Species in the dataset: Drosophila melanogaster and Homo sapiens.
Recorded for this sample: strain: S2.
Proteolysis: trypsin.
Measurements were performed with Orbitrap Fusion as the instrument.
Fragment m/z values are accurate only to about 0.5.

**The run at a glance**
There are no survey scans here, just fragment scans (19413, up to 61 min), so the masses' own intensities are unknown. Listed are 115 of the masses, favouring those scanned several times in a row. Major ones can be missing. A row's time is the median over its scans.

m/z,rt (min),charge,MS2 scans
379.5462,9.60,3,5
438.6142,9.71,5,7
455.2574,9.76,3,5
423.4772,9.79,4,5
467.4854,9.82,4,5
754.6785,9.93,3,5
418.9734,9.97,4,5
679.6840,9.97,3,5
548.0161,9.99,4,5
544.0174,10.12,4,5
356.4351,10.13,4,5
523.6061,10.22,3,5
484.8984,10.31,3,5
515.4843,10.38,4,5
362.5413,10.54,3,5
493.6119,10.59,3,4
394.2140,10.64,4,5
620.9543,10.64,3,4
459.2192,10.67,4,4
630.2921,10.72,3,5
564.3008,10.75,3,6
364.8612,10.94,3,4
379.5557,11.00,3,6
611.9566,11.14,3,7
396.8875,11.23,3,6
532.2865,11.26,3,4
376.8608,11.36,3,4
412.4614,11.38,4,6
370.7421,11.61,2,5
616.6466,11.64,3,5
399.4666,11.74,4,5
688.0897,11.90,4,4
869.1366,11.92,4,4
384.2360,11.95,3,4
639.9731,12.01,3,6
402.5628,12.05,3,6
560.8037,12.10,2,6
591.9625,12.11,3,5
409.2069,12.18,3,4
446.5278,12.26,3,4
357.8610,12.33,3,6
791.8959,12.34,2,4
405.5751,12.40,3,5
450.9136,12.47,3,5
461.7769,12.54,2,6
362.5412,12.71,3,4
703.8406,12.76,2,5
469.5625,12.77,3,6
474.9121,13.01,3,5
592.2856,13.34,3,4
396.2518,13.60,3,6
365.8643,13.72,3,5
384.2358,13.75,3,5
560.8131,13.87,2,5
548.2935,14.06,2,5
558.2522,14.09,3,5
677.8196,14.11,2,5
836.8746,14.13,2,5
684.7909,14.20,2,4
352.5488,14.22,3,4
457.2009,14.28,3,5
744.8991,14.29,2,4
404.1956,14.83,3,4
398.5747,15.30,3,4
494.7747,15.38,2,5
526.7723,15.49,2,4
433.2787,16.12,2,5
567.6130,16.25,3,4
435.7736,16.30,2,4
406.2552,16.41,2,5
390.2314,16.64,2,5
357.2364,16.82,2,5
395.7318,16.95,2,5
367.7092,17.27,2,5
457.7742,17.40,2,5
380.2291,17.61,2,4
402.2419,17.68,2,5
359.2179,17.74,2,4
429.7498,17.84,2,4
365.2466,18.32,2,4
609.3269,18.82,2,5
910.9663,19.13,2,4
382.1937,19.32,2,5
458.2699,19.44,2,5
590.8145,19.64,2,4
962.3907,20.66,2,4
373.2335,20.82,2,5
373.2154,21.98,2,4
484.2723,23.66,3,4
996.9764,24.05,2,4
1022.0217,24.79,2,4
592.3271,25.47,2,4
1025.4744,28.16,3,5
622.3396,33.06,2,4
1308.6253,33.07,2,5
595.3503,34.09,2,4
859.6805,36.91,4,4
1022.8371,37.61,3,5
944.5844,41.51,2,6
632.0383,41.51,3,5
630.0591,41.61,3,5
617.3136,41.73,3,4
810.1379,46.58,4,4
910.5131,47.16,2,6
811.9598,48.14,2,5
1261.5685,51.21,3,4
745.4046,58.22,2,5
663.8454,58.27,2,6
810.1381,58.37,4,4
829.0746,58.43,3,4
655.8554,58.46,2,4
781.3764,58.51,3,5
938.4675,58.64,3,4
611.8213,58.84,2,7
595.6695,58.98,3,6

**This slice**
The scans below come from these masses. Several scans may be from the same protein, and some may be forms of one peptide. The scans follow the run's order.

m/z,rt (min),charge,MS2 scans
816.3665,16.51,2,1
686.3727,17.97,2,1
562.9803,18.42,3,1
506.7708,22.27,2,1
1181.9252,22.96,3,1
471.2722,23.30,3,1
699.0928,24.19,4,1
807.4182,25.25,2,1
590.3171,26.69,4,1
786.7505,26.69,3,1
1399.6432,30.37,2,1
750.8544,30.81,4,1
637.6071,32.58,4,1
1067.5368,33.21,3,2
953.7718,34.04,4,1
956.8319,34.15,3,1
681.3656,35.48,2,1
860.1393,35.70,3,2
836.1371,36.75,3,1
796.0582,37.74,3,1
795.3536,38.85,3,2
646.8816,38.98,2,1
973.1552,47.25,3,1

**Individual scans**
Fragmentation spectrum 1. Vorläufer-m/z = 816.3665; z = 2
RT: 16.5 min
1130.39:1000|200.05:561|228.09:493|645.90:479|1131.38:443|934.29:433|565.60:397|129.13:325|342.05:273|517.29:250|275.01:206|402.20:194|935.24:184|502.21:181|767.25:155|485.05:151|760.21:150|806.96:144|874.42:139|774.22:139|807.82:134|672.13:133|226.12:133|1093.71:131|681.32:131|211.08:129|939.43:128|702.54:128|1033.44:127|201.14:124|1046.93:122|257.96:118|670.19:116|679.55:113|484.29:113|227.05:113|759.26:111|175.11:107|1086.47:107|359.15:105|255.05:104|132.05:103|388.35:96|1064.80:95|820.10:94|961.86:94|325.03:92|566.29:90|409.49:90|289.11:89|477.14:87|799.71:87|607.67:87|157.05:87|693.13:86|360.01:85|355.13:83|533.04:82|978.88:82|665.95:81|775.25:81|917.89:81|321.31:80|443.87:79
Likeliest peptide: NLNC(+57.02)PVC(+57.02)QEDLNR [almost certain, 99%]
Source protein: E3 ubiquitin-protein transferase MAEA (Kaz, Q8MSB1)
Labelled peaks: 175.11 = y1; 289.11 = y2; 402.20 = y3; 774.22 = y6; 934.29 = y7; 1033.44 = y8; 1130.39 = y9; 565.60 = y9^2+; 645.90 = y10^2+; 759.26 = y12^2+; 228.09 = b2; 342.05 = b3; 502.21 = b4; 157.05 = y1-18; 211.08 = b2-17; 325.03 = b3-17; 485.05 = b4-17; 200.05 = a2; 517.29 = y4 or y8^2+; 775.25 = y6 isotope; 935.24 = y7 isotope; 1131.38 = y9 isotope

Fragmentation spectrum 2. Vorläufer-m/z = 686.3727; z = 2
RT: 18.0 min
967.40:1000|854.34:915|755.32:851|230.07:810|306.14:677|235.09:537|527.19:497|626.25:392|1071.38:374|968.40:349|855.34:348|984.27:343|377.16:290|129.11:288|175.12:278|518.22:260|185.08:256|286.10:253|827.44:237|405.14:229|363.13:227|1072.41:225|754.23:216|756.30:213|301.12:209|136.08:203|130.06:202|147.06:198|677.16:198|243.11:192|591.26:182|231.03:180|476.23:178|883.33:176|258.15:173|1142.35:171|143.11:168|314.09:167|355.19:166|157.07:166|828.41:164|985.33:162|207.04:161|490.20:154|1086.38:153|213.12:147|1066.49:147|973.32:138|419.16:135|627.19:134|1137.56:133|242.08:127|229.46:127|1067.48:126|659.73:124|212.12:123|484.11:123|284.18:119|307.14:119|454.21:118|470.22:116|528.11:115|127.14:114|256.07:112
Likeliest peptide: YAAVLVEVGGTHR [almost certain, 99%]
Source protein: Retinoblastoma-binding protein 5 homolog (Rbbp5, Q9VPH8)
Labelled peaks: 175.12 = y1; 470.22 = y4; 527.19 = y5; 626.25 = y6; 755.32 = y7; 854.34 = y8; 967.40 = y9; 1066.49 = y10; 1137.56 = y11; 235.09 = b2; 306.14 = b3; 405.14 = b4; 518.22 = b5; 157.07 = y1-18; 827.44 = b8-18; 207.04 = a2; 377.16 = a4; 490.20 = a5; 677.16 = prec-18^2+; 528.11 = y5 isotope; 627.19 = y6 isotope; 756.30 = y7 isotope; 855.34 = y8 isotope; 968.40 = y9 isotope; 1067.48 = y10 isotope

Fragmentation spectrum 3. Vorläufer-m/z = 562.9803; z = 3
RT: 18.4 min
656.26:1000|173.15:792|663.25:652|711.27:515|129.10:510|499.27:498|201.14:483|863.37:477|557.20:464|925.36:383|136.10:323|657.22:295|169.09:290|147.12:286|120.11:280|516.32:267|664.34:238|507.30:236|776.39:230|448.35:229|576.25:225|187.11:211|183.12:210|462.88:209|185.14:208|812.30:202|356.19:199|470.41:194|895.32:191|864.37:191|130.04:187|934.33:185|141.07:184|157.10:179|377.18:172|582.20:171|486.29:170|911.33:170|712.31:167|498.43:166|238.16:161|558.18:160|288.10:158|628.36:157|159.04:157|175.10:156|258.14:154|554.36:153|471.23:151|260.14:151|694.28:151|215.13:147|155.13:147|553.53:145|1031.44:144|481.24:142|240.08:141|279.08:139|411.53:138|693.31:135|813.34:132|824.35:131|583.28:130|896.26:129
Likeliest peptide: KEEVAVPASLSSTQIK [almost certain, 99%]
Source protein: Precursor RNA processing 3, isoform A (Prp3, Q9VW52)
Labelled peaks: 147.12 = y1; 260.14 = y2; 576.25 = y5; 663.25 = y6; 776.39 = y7; 863.37 = y8; 1031.44 = y10; 516.32 = y10^2+; 258.14 = b2; 486.29 = b4; 279.08 = b5^2+; 656.26 = b6; 377.18 = b7^2+; 824.35 = b8; 911.33 = b9; 129.10 = y1-18; 240.08 = b2-18; 657.22 = b6 isotope; 664.34 = y6 isotope; 864.37 = y8 isotope

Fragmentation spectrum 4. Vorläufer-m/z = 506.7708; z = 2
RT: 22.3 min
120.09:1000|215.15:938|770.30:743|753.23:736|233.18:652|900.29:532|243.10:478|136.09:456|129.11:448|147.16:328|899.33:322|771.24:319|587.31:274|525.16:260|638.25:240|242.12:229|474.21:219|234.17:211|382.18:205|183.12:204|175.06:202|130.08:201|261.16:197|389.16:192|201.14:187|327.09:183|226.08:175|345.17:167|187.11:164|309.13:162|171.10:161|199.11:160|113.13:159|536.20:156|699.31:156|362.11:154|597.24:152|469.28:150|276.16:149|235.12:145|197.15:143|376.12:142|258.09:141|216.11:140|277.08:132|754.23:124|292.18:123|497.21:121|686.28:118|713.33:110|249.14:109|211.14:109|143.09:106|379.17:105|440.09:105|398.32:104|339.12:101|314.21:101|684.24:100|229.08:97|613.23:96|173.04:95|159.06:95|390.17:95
Likeliest peptide: LEAYFLEK [almost certain, 99%]
Source protein: Ankyrin repeat and LEM domain-containing protein 2 homolog (Ankle2, Q8MQX9)
Labelled peaks: 147.16 = y1; 276.16 = y2; 389.16 = y3; 536.20 = y4; 699.31 = y5; 770.30 = y6; 899.33 = y7; 243.10 = b2; 314.21 = b3; 129.11 = y1-18; 258.09 = y2-18; 215.15 = a2; 120.09 = imm. F; 136.09 = imm. Y; 771.24 = y6 isotope

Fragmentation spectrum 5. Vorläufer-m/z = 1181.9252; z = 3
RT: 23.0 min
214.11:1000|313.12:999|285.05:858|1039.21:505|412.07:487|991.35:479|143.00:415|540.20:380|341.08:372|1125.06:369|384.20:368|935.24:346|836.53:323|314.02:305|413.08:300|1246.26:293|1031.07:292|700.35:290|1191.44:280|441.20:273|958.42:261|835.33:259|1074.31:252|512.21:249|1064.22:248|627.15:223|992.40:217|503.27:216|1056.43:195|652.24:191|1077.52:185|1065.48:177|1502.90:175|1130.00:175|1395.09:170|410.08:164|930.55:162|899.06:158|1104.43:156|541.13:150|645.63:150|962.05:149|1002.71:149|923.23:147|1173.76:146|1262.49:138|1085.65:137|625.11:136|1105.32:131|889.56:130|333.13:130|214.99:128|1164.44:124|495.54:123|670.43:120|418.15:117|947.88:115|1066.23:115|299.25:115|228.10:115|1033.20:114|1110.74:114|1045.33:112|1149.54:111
Likeliest peptide: AAAVVQSQGQLQDTSGSTGSSALHASLGVGSTSLGASR [almost certain, 99%]
Source protein: Ankyrin repeat and LEM domain-containing protein 2 homolog (Ankle2, Q8MQX9)
Labelled peaks: 333.13 = y3; 503.27 = y5; 835.33 = y9; 418.15 = y9^2+; 991.35 = y11; 1104.43 = y12; 1191.44 = y13; 1262.49 = y14; 700.35 = y15^2+; 958.42 = y21^2+; 1074.31 = y24^2+; 1125.06 = y25^2+; 1246.26 = y27^2+; 1395.09 = y30^2+; 930.55 = y30^3+; 1502.90 = y32^2+; 143.00 = b2; 214.11 = b3; 313.12 = b4; 412.07 = b5; 540.20 = b6; 627.15 = b7; 899.06 = y20-18^2+; 1164.44 = b12-17; 285.05 = a4; 384.20 = a5; 512.21 = a6; 541.13 = b6 isotope; 992.40 = y11 isotope; 1105.32 = y12 isotope

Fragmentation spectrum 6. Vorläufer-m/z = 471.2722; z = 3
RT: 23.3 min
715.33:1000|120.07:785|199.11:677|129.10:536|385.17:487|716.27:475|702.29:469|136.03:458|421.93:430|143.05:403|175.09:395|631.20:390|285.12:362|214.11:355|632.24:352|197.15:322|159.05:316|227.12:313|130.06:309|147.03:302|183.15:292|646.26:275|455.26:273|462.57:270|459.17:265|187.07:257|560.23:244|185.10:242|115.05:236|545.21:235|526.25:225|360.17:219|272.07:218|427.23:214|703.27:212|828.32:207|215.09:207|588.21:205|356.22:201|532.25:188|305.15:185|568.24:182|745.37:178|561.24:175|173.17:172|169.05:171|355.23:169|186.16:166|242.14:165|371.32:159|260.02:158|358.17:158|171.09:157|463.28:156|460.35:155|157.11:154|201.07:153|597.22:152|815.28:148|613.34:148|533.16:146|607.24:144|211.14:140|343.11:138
Likeliest peptide: AAAVAAAAIAATVQGR [almost certain, 99%]
Source protein: RE74585p (Dmel\CG9775, Q9VN39)
Labelled peaks: 175.09 = y1; 360.17 = y3; 459.17 = y4; 560.23 = y5; 631.20 = y6; 702.29 = y7; 143.05 = b2; 214.11 = b3; 455.26 = b6; 526.25 = b7; 597.22 = b8; 343.11 = y3-17; 613.34 = y6-18; 115.05 = a2; 157.11 = y1-18 or b4^2+; 427.23 = a6 or b11^2+; 703.27 = y7 isotope

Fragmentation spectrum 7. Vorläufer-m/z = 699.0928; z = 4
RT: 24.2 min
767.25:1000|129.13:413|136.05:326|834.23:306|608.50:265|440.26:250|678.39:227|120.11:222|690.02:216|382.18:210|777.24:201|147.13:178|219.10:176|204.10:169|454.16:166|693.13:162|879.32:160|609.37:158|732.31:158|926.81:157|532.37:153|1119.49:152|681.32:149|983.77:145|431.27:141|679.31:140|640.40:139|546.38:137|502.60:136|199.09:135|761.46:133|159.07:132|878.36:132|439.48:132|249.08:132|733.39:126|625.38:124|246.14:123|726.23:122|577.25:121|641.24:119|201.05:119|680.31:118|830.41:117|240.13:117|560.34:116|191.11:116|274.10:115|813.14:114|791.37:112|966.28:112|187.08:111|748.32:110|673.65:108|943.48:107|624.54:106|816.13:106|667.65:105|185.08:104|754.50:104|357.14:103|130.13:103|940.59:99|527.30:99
Likeliest peptide: no confident match

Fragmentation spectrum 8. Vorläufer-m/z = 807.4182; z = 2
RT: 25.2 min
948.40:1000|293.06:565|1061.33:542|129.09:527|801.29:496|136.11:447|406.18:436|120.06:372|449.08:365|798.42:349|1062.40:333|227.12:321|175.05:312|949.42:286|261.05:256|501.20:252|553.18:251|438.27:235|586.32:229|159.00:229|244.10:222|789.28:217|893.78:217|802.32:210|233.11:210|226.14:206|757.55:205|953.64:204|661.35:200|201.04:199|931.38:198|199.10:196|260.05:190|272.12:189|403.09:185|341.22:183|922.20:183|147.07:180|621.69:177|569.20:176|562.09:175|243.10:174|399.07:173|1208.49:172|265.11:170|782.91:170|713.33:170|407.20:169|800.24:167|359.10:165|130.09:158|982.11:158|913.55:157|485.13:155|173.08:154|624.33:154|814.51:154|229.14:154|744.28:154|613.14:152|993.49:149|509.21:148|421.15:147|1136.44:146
Likeliest peptide: YELFIFGNEPTKR [almost certain, 99%]
Source protein: Ankyrin repeat and LEM domain-containing protein 2 homolog (Ankle2, Q8MQX9)
Labelled peaks: 175.05 = y1; 501.20 = y4; 744.28 = y6; 801.29 = y7; 948.40 = y8; 1061.33 = y9; 1208.49 = y10; 661.35 = y11^2+; 293.06 = b2; 406.18 = b3; 553.18 = b4; 931.38 = y8-17; 265.11 = a2; 798.42 = prec-18^2+; 120.06 = imm. F; 407.20 = b3 isotope; 802.32 = y7 isotope; 949.42 = y8 isotope; 1062.40 = y9 isotope

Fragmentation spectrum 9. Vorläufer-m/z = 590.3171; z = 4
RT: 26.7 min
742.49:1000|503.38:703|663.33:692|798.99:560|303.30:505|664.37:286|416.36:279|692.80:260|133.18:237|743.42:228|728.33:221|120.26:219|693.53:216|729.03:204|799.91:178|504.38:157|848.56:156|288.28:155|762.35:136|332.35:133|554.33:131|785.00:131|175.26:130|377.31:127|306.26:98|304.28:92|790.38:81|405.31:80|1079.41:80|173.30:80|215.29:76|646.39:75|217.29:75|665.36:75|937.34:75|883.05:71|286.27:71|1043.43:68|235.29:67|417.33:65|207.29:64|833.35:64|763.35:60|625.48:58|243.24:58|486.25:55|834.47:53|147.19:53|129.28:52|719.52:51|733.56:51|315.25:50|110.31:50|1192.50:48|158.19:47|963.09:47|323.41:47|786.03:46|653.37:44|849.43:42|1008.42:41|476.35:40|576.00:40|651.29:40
Likeliest peptide: FSAVADKNPLHFGVIVC(+57.02)SLGAR [almost certain, 99%]
Source protein: FACT complex subunit spt16 (dre4, Q8IRG6)
Labelled peaks: 175.26 = y1; 303.30 = y3; 416.36 = y4; 503.38 = y5; 663.33 = y6; 332.35 = y6^2+; 762.35 = y7; 235.29 = b2; 306.26 = b3; 405.31 = b4; 476.35 = b5; 719.52 = b7; 692.80 = b13^2+; 742.49 = b14^2+; 798.99 = b15^2+; 848.56 = b16^2+; 729.03 = b21^3+; 158.19 = y1-17; 286.27 = y3-17; 288.28 = b3-18; 733.56 = b14-18^2+; 963.09 = b18-18^2+; 207.29 = a2; 377.31 = a4; 120.26 = imm. F; 504.38 = y5 isotope; 763.35 = y7 isotope

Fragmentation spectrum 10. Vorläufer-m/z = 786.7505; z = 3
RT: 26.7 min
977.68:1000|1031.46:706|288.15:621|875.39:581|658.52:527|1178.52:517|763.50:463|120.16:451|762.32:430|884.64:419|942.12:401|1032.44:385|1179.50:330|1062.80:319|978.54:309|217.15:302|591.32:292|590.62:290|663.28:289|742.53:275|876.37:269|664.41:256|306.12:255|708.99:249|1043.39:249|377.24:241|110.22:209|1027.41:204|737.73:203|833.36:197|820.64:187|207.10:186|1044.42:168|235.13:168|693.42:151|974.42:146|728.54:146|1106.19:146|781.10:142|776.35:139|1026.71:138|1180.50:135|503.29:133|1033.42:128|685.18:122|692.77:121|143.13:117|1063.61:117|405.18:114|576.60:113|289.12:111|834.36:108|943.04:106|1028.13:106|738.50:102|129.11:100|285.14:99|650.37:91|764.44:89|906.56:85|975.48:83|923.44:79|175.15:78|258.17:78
Same neutral mass as scan 9, at another charge and at about the same time. The peaks in common include that scan's b3, b4, b13^2+, b14^2+, y1, y5, y6 and y7.
Likeliest peptide: FSAVADKNPLHFGVIVC(+57.02)SLGAR [almost certain, 99%]
Source protein: FACT complex subunit spt16 (dre4, Q8IRG6)
Labelled peaks: 175.15 = y1; 503.29 = y5; 663.28 = y6; 762.32 = y7; 875.39 = y8; 974.42 = y9; 1031.46 = y10; 1178.52 = y11; 658.52 = y12^2+; 763.50 = y14^2+; 820.64 = y15^2+; 884.64 = y16^2+; 942.12 = y17^2+; 977.68 = y18^2+; 1027.41 = y19^2+; 685.18 = y19^3+; 1062.80 = y20^2+; 708.99 = y20^3+; 1106.19 = y21^2+; 737.73 = y21^3+; 235.13 = b2; 306.12 = b3; 405.18 = b4; 833.36 = b8; 1043.39 = b10; 692.77 = b13^2+; 742.53 = b14^2+; 285.14 = y3-18; 288.15 = b3-18; 207.10 = a2; 120.16 = imm. F; 834.36 = b8 isotope; 876.37 = y8 isotope; 975.48 = y9 isotope; 1032.44 = y10 isotope; 1044.42 = b10 isotope; 1179.50 = y11 isotope

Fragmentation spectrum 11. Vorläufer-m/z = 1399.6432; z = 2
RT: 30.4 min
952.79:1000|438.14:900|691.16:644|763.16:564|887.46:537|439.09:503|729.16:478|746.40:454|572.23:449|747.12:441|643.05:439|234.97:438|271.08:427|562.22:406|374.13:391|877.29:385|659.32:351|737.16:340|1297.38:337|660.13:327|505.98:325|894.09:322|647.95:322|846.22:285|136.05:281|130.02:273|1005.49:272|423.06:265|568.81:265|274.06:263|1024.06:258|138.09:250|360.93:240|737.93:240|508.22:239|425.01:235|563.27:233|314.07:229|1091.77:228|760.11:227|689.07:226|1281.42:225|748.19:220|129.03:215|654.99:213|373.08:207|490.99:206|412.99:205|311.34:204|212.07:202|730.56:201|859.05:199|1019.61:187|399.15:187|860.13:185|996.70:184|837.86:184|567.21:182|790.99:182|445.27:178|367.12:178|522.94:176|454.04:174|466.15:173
Likeliest peptide: MNDFEVASPPDDSVSALEFSPSTVQK picked at isotope +1 [about even, 55%]; alternatively MN(+0.98)DFEVASPPDDSVSALEFSPSTVQK [less likely, 25%]
The extra dalton could be deamidation or an isotope peak.
Source protein: Protein Rae1 (Rae1, Q9W2E7), if the peptide is right
Labelled peaks for the leading candidate: 374.13 = y3; 562.22 = y5; 659.32 = y6; 746.40 = y7; 360.93 = b3; 508.22 = b4; 129.03 = y1-18; 130.02 = y1-17; 1005.49 = y9-17; 490.99 = b4-17; 877.29 = b8-17

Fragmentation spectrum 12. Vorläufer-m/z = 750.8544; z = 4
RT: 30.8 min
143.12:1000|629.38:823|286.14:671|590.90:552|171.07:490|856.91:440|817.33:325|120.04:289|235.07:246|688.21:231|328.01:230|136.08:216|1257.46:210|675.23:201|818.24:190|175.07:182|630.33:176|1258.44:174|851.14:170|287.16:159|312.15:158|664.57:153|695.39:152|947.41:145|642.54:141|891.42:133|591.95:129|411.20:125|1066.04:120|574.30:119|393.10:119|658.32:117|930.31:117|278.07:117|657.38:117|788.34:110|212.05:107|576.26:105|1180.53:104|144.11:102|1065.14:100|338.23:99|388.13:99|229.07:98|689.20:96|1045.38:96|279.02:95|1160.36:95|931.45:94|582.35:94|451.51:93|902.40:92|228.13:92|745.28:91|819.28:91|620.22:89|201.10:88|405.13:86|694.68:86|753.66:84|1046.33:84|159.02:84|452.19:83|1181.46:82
Likeliest peptide: GLDFPNVQHVINYDMPDDIENYVHR [almost certain, 99%]
Source protein: ATP-dependent RNA helicase abstrakt (abs, Q9V3C0)
Labelled peaks: 175.07 = y1; 312.15 = y2; 411.20 = y3; 574.30 = y4; 688.21 = y5; 817.33 = y6; 930.31 = y7; 1045.38 = y8; 1160.36 = y9; 1257.46 = y10; 629.38 = y10^2+; 947.41 = y15^2+; 856.91 = y21^3+; 171.07 = b2; 286.14 = b3; 143.12 = a2; 405.13 = a4; 120.04 = imm. F; 136.08 = imm. Y; 689.20 = y5 isotope; 818.24 = y6 isotope; 1258.44 = y10 isotope

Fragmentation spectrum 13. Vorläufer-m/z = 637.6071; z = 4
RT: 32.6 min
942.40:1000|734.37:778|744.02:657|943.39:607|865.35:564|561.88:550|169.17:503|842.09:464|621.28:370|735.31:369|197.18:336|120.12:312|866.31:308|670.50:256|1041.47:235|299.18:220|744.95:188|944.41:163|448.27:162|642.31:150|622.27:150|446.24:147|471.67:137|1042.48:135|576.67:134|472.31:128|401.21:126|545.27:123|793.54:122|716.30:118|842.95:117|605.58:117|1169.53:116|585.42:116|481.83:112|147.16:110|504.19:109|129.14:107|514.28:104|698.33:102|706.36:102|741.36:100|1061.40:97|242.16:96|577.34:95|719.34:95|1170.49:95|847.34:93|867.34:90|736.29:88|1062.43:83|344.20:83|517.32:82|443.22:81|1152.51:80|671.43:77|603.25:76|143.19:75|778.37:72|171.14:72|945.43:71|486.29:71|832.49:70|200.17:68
Likeliest peptide: KYETVIMPVFGIQVPFHISTIK [almost certain, 99%]
Source protein: FACT complex subunit spt16 (dre4, Q8IRG6)
Labelled peaks: 448.27 = y4; 698.33 = y6; 942.40 = y8; 471.67 = y8^2+; 1041.47 = y9; 1169.53 = y10; 585.42 = y10^2+; 642.31 = y11^2+; 670.50 = y12^2+; 744.02 = y13^2+; 793.54 = y14^2+; 842.09 = y15^2+; 561.88 = y15^3+; 605.58 = y16^3+; 621.28 = b5; 734.37 = b6; 865.35 = b7; 481.83 = b8^2+; 1061.40 = b9; 242.16 = y2-18; 344.20 = y3-17; 504.19 = b4-18; 603.25 = b5-18; 716.30 = b6-18; 847.34 = b7-18; 706.36 = a6; 120.12 = imm. F; 622.27 = b5 isotope; 735.31 = b6 isotope; 866.31 = b7 isotope; 943.39 = y8 isotope; 1042.48 = y9 isotope; 1062.43 = b9 isotope; 1170.49 = y10 isotope

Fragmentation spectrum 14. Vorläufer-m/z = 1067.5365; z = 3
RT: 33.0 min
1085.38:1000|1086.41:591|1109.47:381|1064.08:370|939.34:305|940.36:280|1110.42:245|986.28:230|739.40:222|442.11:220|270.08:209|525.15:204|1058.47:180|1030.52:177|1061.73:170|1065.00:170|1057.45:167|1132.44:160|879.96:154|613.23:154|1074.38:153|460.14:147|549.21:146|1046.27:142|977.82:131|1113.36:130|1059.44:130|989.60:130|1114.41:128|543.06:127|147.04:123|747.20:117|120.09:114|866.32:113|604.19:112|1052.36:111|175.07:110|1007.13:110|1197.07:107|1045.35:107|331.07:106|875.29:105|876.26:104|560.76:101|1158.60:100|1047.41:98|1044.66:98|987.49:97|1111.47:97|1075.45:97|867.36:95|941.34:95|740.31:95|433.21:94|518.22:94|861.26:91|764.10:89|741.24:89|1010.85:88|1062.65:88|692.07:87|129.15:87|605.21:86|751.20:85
Likeliest peptide: SNTLADRDIVPSEQTFGFLGLGMM(+15.99)GSTIVK [more likely than not, 75%]; alternatively SNTLADRDIVPSEQTFGFLGLGM(+15.99)MGSTIVK [less likely, 15%]
Localization is not certain.
Source protein: Cytokine-like nuclear factor N-PAC (Ndf, Q8T079)
Labelled peaks for the leading candidate: 147.04 = y1; 460.14 = y4; 604.19 = y6; 751.20 = y7; 939.34 = y9; 1052.36 = y10; 1109.47 = y11; 1058.47 = y20^2+; 986.28 = b9; 1085.38 = b10; 1057.45 = a10; 442.11 = y4-18 or y8^2+; 1061.73 = prec-18^3+; 1086.41 = b10 isotope; 1110.42 = y11 isotope

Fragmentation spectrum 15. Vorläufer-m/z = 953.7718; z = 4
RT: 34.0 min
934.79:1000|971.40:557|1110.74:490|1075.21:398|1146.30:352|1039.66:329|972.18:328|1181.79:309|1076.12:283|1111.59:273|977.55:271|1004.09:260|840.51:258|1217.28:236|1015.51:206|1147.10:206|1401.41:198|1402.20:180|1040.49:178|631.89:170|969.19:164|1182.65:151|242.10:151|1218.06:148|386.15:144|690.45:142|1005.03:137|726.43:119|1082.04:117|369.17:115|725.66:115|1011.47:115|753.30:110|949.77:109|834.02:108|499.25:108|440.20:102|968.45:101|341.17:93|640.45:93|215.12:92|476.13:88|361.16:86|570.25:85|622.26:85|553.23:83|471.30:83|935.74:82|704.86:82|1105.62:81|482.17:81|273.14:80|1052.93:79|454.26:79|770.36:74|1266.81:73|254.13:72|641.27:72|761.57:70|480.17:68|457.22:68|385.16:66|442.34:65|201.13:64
Likeliest peptide: LTGNLASLIQPTAVAAAAAAAAQAQERPKPLILDDEGR [almost certain, 99%]
Source protein: Precursor RNA processing 3, isoform A (Prp3, Q9VW52)
Labelled peaks: 361.16 = y3; 476.13 = y4; 704.86 = y12^2+; 968.45 = y17^2+; 1004.09 = y18^2+; 1039.66 = y19^2+; 1075.21 = y20^2+; 1110.74 = y21^2+; 1146.30 = y22^2+; 1181.79 = y23^2+; 1217.28 = y24^2+; 1266.81 = y25^2+; 1401.41 = y28^2+; 934.79 = y28^3+; 977.55 = y29^3+; 1052.93 = y31^3+; 1105.62 = y33^3+; 215.12 = b2; 386.15 = b4; 499.25 = b5; 570.25 = b6; 770.36 = b8; 442.34 = b9^2+; 1011.47 = b10; 761.57 = b16^2+; 971.40 = y29-18^3+; 254.13 = b3-18; 369.17 = b4-17; 482.17 = b5-17; 553.23 = b6-17; 471.30 = a5

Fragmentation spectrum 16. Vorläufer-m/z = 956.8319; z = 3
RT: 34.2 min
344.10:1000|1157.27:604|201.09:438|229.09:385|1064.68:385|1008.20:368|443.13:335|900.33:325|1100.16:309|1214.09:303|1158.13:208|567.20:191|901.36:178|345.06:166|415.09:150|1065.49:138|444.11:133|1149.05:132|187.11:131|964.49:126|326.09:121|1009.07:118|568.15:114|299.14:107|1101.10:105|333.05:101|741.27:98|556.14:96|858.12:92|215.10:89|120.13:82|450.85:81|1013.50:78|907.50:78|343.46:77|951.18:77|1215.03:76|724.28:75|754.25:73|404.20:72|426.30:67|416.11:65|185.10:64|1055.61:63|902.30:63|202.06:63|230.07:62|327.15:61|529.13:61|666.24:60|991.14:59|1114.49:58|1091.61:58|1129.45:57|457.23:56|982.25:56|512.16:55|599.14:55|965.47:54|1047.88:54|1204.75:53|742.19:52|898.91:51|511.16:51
Likeliest peptide: DLDVLNALSNVDIDKETLPHVYAWK [almost certain, 99%]
Source protein: Ankyrin repeat and LEM domain-containing protein 2 homolog (Ankle2, Q8MQX9)
Labelled peaks: 333.05 = y2; 404.20 = y3; 567.20 = y4; 666.24 = y5; 900.33 = y7; 450.85 = y7^2+; 1013.50 = y8; 1114.49 = y9; 858.12 = y14^2+; 907.50 = y15^2+; 964.49 = y16^2+; 1008.20 = y17^2+; 1064.68 = y18^2+; 1100.16 = y19^2+; 1157.27 = y20^2+; 1214.09 = y21^2+; 229.09 = b2; 344.10 = b3; 443.13 = b4; 556.14 = b5; 741.27 = b7; 1204.75 = y21-18^2+; 326.09 = b3-18; 724.28 = b7-17; 201.09 = a2; 415.09 = a4; 444.11 = b4 isotope; 742.19 = b7 isotope; 901.36 = y7 isotope

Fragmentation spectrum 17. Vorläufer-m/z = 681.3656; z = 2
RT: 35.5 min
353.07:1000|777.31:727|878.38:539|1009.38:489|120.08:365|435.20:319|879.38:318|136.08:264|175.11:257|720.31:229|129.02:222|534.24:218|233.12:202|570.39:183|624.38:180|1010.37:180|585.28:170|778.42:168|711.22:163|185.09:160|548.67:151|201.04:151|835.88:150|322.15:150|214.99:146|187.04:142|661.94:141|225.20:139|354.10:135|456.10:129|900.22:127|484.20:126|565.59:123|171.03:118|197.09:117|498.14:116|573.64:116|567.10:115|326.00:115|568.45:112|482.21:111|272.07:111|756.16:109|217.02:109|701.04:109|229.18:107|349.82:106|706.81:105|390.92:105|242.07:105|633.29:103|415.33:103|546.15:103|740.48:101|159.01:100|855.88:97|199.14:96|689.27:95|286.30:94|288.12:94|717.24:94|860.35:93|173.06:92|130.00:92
Likeliest peptide: (-17.03)-QLQMTGSVVLFR [almost certain, 99%]
Source protein: Precursor RNA processing 3, isoform A (Prp3, Q9VW52)
Labelled peaks: 175.11 = y1; 322.15 = y2; 435.20 = y3; 534.24 = y4; 633.29 = y5; 720.31 = y6; 777.31 = y7; 878.38 = y8; 1009.38 = y9; 353.07 = b3; 484.20 = b4; 585.28 = b5; 567.10 = b5-18; 711.22 = b7-18; 197.09 = a2; 456.10 = a4; 120.08 = imm. F; 354.10 = b3 isotope; 778.42 = y7 isotope; 879.38 = y8 isotope; 1010.37 = y9 isotope

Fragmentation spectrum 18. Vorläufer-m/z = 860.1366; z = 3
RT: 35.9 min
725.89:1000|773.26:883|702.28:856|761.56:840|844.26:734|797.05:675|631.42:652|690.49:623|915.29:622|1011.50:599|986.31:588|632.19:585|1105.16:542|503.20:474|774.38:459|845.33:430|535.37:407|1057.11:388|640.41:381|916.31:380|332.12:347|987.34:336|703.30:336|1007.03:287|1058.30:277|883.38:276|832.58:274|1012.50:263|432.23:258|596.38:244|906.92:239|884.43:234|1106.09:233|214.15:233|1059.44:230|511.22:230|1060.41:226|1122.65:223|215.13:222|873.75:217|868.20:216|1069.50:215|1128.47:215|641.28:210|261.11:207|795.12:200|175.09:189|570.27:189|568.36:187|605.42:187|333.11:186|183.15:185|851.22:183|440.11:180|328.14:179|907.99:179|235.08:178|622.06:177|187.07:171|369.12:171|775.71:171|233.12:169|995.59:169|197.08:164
Compared with scan 15, the neutral mass is about 1233.67 Da lighter. Shared peaks include scan 15's b6, b10 and b16^2+.
Likeliest peptide: LTGNLASLIQPTAVAAAAAAAAQAQER [almost certain, 99%]
Source protein: Precursor RNA processing 3, isoform A (Prp3, Q9VW52)
Labelled peaks: 175.09 = y1; 432.23 = y3; 503.20 = y4; 631.42 = y5; 702.28 = y6; 773.26 = y7; 844.26 = y8; 915.29 = y9; 986.31 = y10; 1128.47 = y12; 570.27 = b6; 883.38 = b9; 1011.50 = b10; 690.49 = b14^2+; 725.89 = b15^2+; 761.56 = b16^2+; 797.05 = b17^2+; 832.58 = b18^2+; 868.20 = b19^2+; 197.08 = b2-18; 369.12 = b4-17; 187.07 = a2; 703.30 = y6 isotope; 774.38 = y7 isotope; 845.33 = y8 isotope; 916.31 = y9 isotope; 987.34 = y10 isotope; 1012.50 = b10 isotope

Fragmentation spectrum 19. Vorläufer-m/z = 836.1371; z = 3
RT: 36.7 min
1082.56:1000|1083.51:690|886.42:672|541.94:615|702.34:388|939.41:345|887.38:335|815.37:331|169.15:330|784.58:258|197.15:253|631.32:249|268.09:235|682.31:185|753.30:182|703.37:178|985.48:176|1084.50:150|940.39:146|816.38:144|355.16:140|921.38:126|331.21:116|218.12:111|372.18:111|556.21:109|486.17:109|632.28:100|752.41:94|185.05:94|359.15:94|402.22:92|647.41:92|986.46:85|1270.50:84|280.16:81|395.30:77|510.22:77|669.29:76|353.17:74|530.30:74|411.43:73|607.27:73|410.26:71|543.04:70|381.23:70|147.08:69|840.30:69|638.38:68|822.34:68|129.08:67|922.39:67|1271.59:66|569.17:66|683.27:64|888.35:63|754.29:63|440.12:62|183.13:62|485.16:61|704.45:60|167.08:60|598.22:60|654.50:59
Likeliest peptide: DKDPLLASVPSIGMPVALATQALAK [almost certain, 99%]
Source protein: Precursor RNA processing 3, isoform A (Prp3, Q9VW52)
Labelled peaks: 147.08 = y1; 218.12 = y2; 331.21 = y3; 402.22 = y4; 530.30 = y5; 631.32 = y6; 702.34 = y7; 815.37 = y8; 886.42 = y9; 985.48 = y10; 1082.56 = y11; 541.94 = y11^2+; 607.27 = y12^2+; 1270.50 = y13; 784.58 = y16^2+; 359.15 = b3; 569.17 = b5; 682.31 = b6; 753.30 = b7; 840.30 = b8; 939.41 = b9; 647.41 = b13^2+; 129.08 = y1-18; 598.22 = y12-18^2+; 822.34 = b8-18; 921.38 = b9-18; 638.38 = b13-18^2+; 752.41 = b15-18^2+; 632.28 = y6 isotope; 703.37 = y7 isotope; 754.29 = b7 isotope; 816.38 = y8 isotope; 887.38 = y9 isotope; 940.39 = b9 isotope; 986.46 = y10 isotope; 1083.51 = y11 isotope; 1271.59 = y13 isotope

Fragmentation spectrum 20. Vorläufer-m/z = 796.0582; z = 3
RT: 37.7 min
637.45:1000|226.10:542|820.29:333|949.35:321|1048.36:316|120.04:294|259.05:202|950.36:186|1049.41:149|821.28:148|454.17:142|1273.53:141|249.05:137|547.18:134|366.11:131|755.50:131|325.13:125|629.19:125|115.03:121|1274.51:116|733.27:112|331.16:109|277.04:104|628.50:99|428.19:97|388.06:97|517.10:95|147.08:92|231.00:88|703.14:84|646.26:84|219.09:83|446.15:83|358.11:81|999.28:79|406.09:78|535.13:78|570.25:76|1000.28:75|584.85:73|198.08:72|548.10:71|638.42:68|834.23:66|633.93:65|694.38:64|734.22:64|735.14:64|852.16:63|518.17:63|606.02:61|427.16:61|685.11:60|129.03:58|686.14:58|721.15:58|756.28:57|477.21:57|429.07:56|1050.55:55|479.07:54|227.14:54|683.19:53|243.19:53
Likeliest peptide: unassigned

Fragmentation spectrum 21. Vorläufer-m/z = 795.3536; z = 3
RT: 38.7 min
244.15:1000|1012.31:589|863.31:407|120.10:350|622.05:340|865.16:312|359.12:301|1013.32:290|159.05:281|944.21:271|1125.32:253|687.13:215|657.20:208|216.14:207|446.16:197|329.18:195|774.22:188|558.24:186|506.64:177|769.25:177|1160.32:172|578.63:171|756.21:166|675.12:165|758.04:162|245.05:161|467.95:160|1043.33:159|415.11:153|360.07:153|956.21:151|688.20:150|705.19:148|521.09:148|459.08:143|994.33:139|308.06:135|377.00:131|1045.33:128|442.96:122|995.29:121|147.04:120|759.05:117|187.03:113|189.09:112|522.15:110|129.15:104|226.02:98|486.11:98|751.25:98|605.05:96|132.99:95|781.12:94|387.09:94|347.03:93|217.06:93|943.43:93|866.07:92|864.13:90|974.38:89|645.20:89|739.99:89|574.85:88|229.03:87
Likeliest peptide: DTPM(+15.99)DVVEAADVIFC(+57.02)C(+57.02)VSDPK [almost certain, 99%]
Source protein: Cytokine-like nuclear factor N-PAC (Ndf, Q8T079)
Labelled peaks: 147.04 = y1; 244.15 = y2; 359.12 = y3; 446.16 = y4; 705.19 = y6; 865.16 = y7; 1012.31 = y8; 506.64 = y8^2+; 1125.32 = y9; 675.12 = b6; 774.22 = b7; 974.38 = b9; 1045.33 = b10; 1160.32 = b11; 226.02 = y2-18; 994.33 = y8-18; 756.21 = b7-18; 751.25 = b14-18^2+; 120.10 = imm. F; 866.07 = y7 isotope

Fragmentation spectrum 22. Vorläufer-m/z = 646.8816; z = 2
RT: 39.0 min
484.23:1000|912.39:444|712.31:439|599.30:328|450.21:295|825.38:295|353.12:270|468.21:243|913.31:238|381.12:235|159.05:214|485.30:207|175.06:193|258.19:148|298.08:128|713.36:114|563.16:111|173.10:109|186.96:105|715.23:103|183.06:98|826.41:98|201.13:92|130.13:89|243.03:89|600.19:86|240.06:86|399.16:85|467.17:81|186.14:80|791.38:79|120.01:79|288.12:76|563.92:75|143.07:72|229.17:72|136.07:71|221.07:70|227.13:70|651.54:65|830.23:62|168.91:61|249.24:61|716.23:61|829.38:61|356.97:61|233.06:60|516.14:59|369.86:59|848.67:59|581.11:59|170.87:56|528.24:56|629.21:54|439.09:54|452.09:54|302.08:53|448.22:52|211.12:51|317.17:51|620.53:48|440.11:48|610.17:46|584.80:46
Likeliest peptide: (-17.03)-QVGLSLIDPVLR [almost certain, 99%]
Source protein: FERM, ARHGEF and pleckstrin domain-containing protein 1 (Cdep, Q2M1E6)
Labelled peaks: 175.06 = y1; 288.12 = y2; 484.23 = y4; 599.30 = y5; 712.31 = y6; 825.38 = y7; 912.39 = y8; 211.12 = b2; 381.12 = b4; 468.21 = b5; 467.17 = y4-17; 450.21 = b5-18; 563.16 = b6-18; 791.38 = b8-18; 183.06 = a2; 240.06 = a3; 353.12 = a4; 485.30 = y4 isotope; 600.19 = y5 isotope; 713.36 = y6 isotope; 826.41 = y7 isotope; 913.31 = y8 isotope

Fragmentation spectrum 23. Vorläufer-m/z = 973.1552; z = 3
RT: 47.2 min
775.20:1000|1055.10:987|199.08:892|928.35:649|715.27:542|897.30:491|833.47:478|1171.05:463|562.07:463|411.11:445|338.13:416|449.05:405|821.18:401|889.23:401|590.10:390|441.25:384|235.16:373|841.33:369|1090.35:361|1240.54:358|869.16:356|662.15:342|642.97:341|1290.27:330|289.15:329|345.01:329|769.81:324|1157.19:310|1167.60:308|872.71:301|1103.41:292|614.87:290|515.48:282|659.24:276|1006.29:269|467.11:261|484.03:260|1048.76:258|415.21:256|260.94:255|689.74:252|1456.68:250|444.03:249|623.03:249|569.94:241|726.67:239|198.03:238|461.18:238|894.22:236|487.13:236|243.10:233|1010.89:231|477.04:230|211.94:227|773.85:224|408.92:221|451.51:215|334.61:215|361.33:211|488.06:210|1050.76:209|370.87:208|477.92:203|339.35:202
Likeliest peptide: no confident match

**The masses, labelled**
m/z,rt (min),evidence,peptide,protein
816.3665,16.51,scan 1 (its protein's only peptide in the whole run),NLNC(+57.02)PVC(+57.02)QEDLNR,Kaz (rests on one peptide)
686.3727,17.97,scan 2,YAAVLVEVGGTHR,Rbbp5
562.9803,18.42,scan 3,KEEVAVPASLSSTQIK,Prp3
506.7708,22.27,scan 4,LEAYFLEK,Ankle2
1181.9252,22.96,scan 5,AAAVVQSQGQLQDTSGSTGSSALHASLGVGSTSLGASR,Ankle2
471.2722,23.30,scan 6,AAAVAAAAIAATVQGR,RE74585p (Q9VN39)
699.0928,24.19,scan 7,unknown,-
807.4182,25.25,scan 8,YELFIFGNEPTKR,Ankle2
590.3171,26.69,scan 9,FSAVADKNPLHFGVIVC(+57.02)SLGAR,dre4
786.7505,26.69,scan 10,FSAVADKNPLHFGVIVC(+57.02)SLGAR,dre4
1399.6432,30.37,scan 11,MNDFEVASPPDDSVSALEFSPSTVQK picked at isotope +1 (uncertain),"Rae1, if the peptide is right"
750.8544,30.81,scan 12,GLDFPNVQHVINYDMPDDIENYVHR,abs
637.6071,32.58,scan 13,KYETVIMPVFGIQVPFHISTIK,dre4
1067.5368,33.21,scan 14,SNTLADRDIVPSEQTFGFLGLGMM(+15.99)GSTIVK (site uncertain),Ndf
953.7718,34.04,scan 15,LTGNLASLIQPTAVAAAAAAAAQAQERPKPLILDDEGR,Prp3
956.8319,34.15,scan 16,DLDVLNALSNVDIDKETLPHVYAWK,Ankle2
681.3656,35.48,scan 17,(-17.03)-QLQMTGSVVLFR,Prp3
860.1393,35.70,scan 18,LTGNLASLIQPTAVAAAAAAAAQAQER,Prp3
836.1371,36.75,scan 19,DKDPLLASVPSIGMPVALATQALAK,Prp3
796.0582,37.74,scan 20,unknown,-
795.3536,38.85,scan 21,DTPM(+15.99)DVVEAADVIFC(+57.02)C(+57.02)VSDPK,Ndf
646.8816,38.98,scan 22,(-17.03)-QVGLSLIDPVLR,Cdep
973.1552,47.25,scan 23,unknown,-

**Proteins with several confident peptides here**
- Scans 3, 15, 17, 18 and 19: 5 peptides of Precursor RNA processing 3, isoform A (Prp3, Q9VW52). These scans cover residues 54-69, 91-115, 139-176 and 487-498 of its 598 residues.
- Scans 4, 5, 8 and 16: 4 peptides of Ankyrin repeat and LEM domain-containing protein 2 homolog (Ankle2, Q8MQX9). These scans cover residues 654-661, 885-922 and 989-1026 of its 1174 residues.
- Scans 9, 10 and 13: 2 peptides of FACT complex subunit spt16 (dre4, Q8IRG6). These scans cover residues 258-279 and 540-561 of its 1083 residues.
- Scans 14 and 21: 2 peptides of Cytokine-like nuclear factor N-PAC (Ndf, Q8T079). These scans cover residues 303-332 and 363-383 of its 602 residues.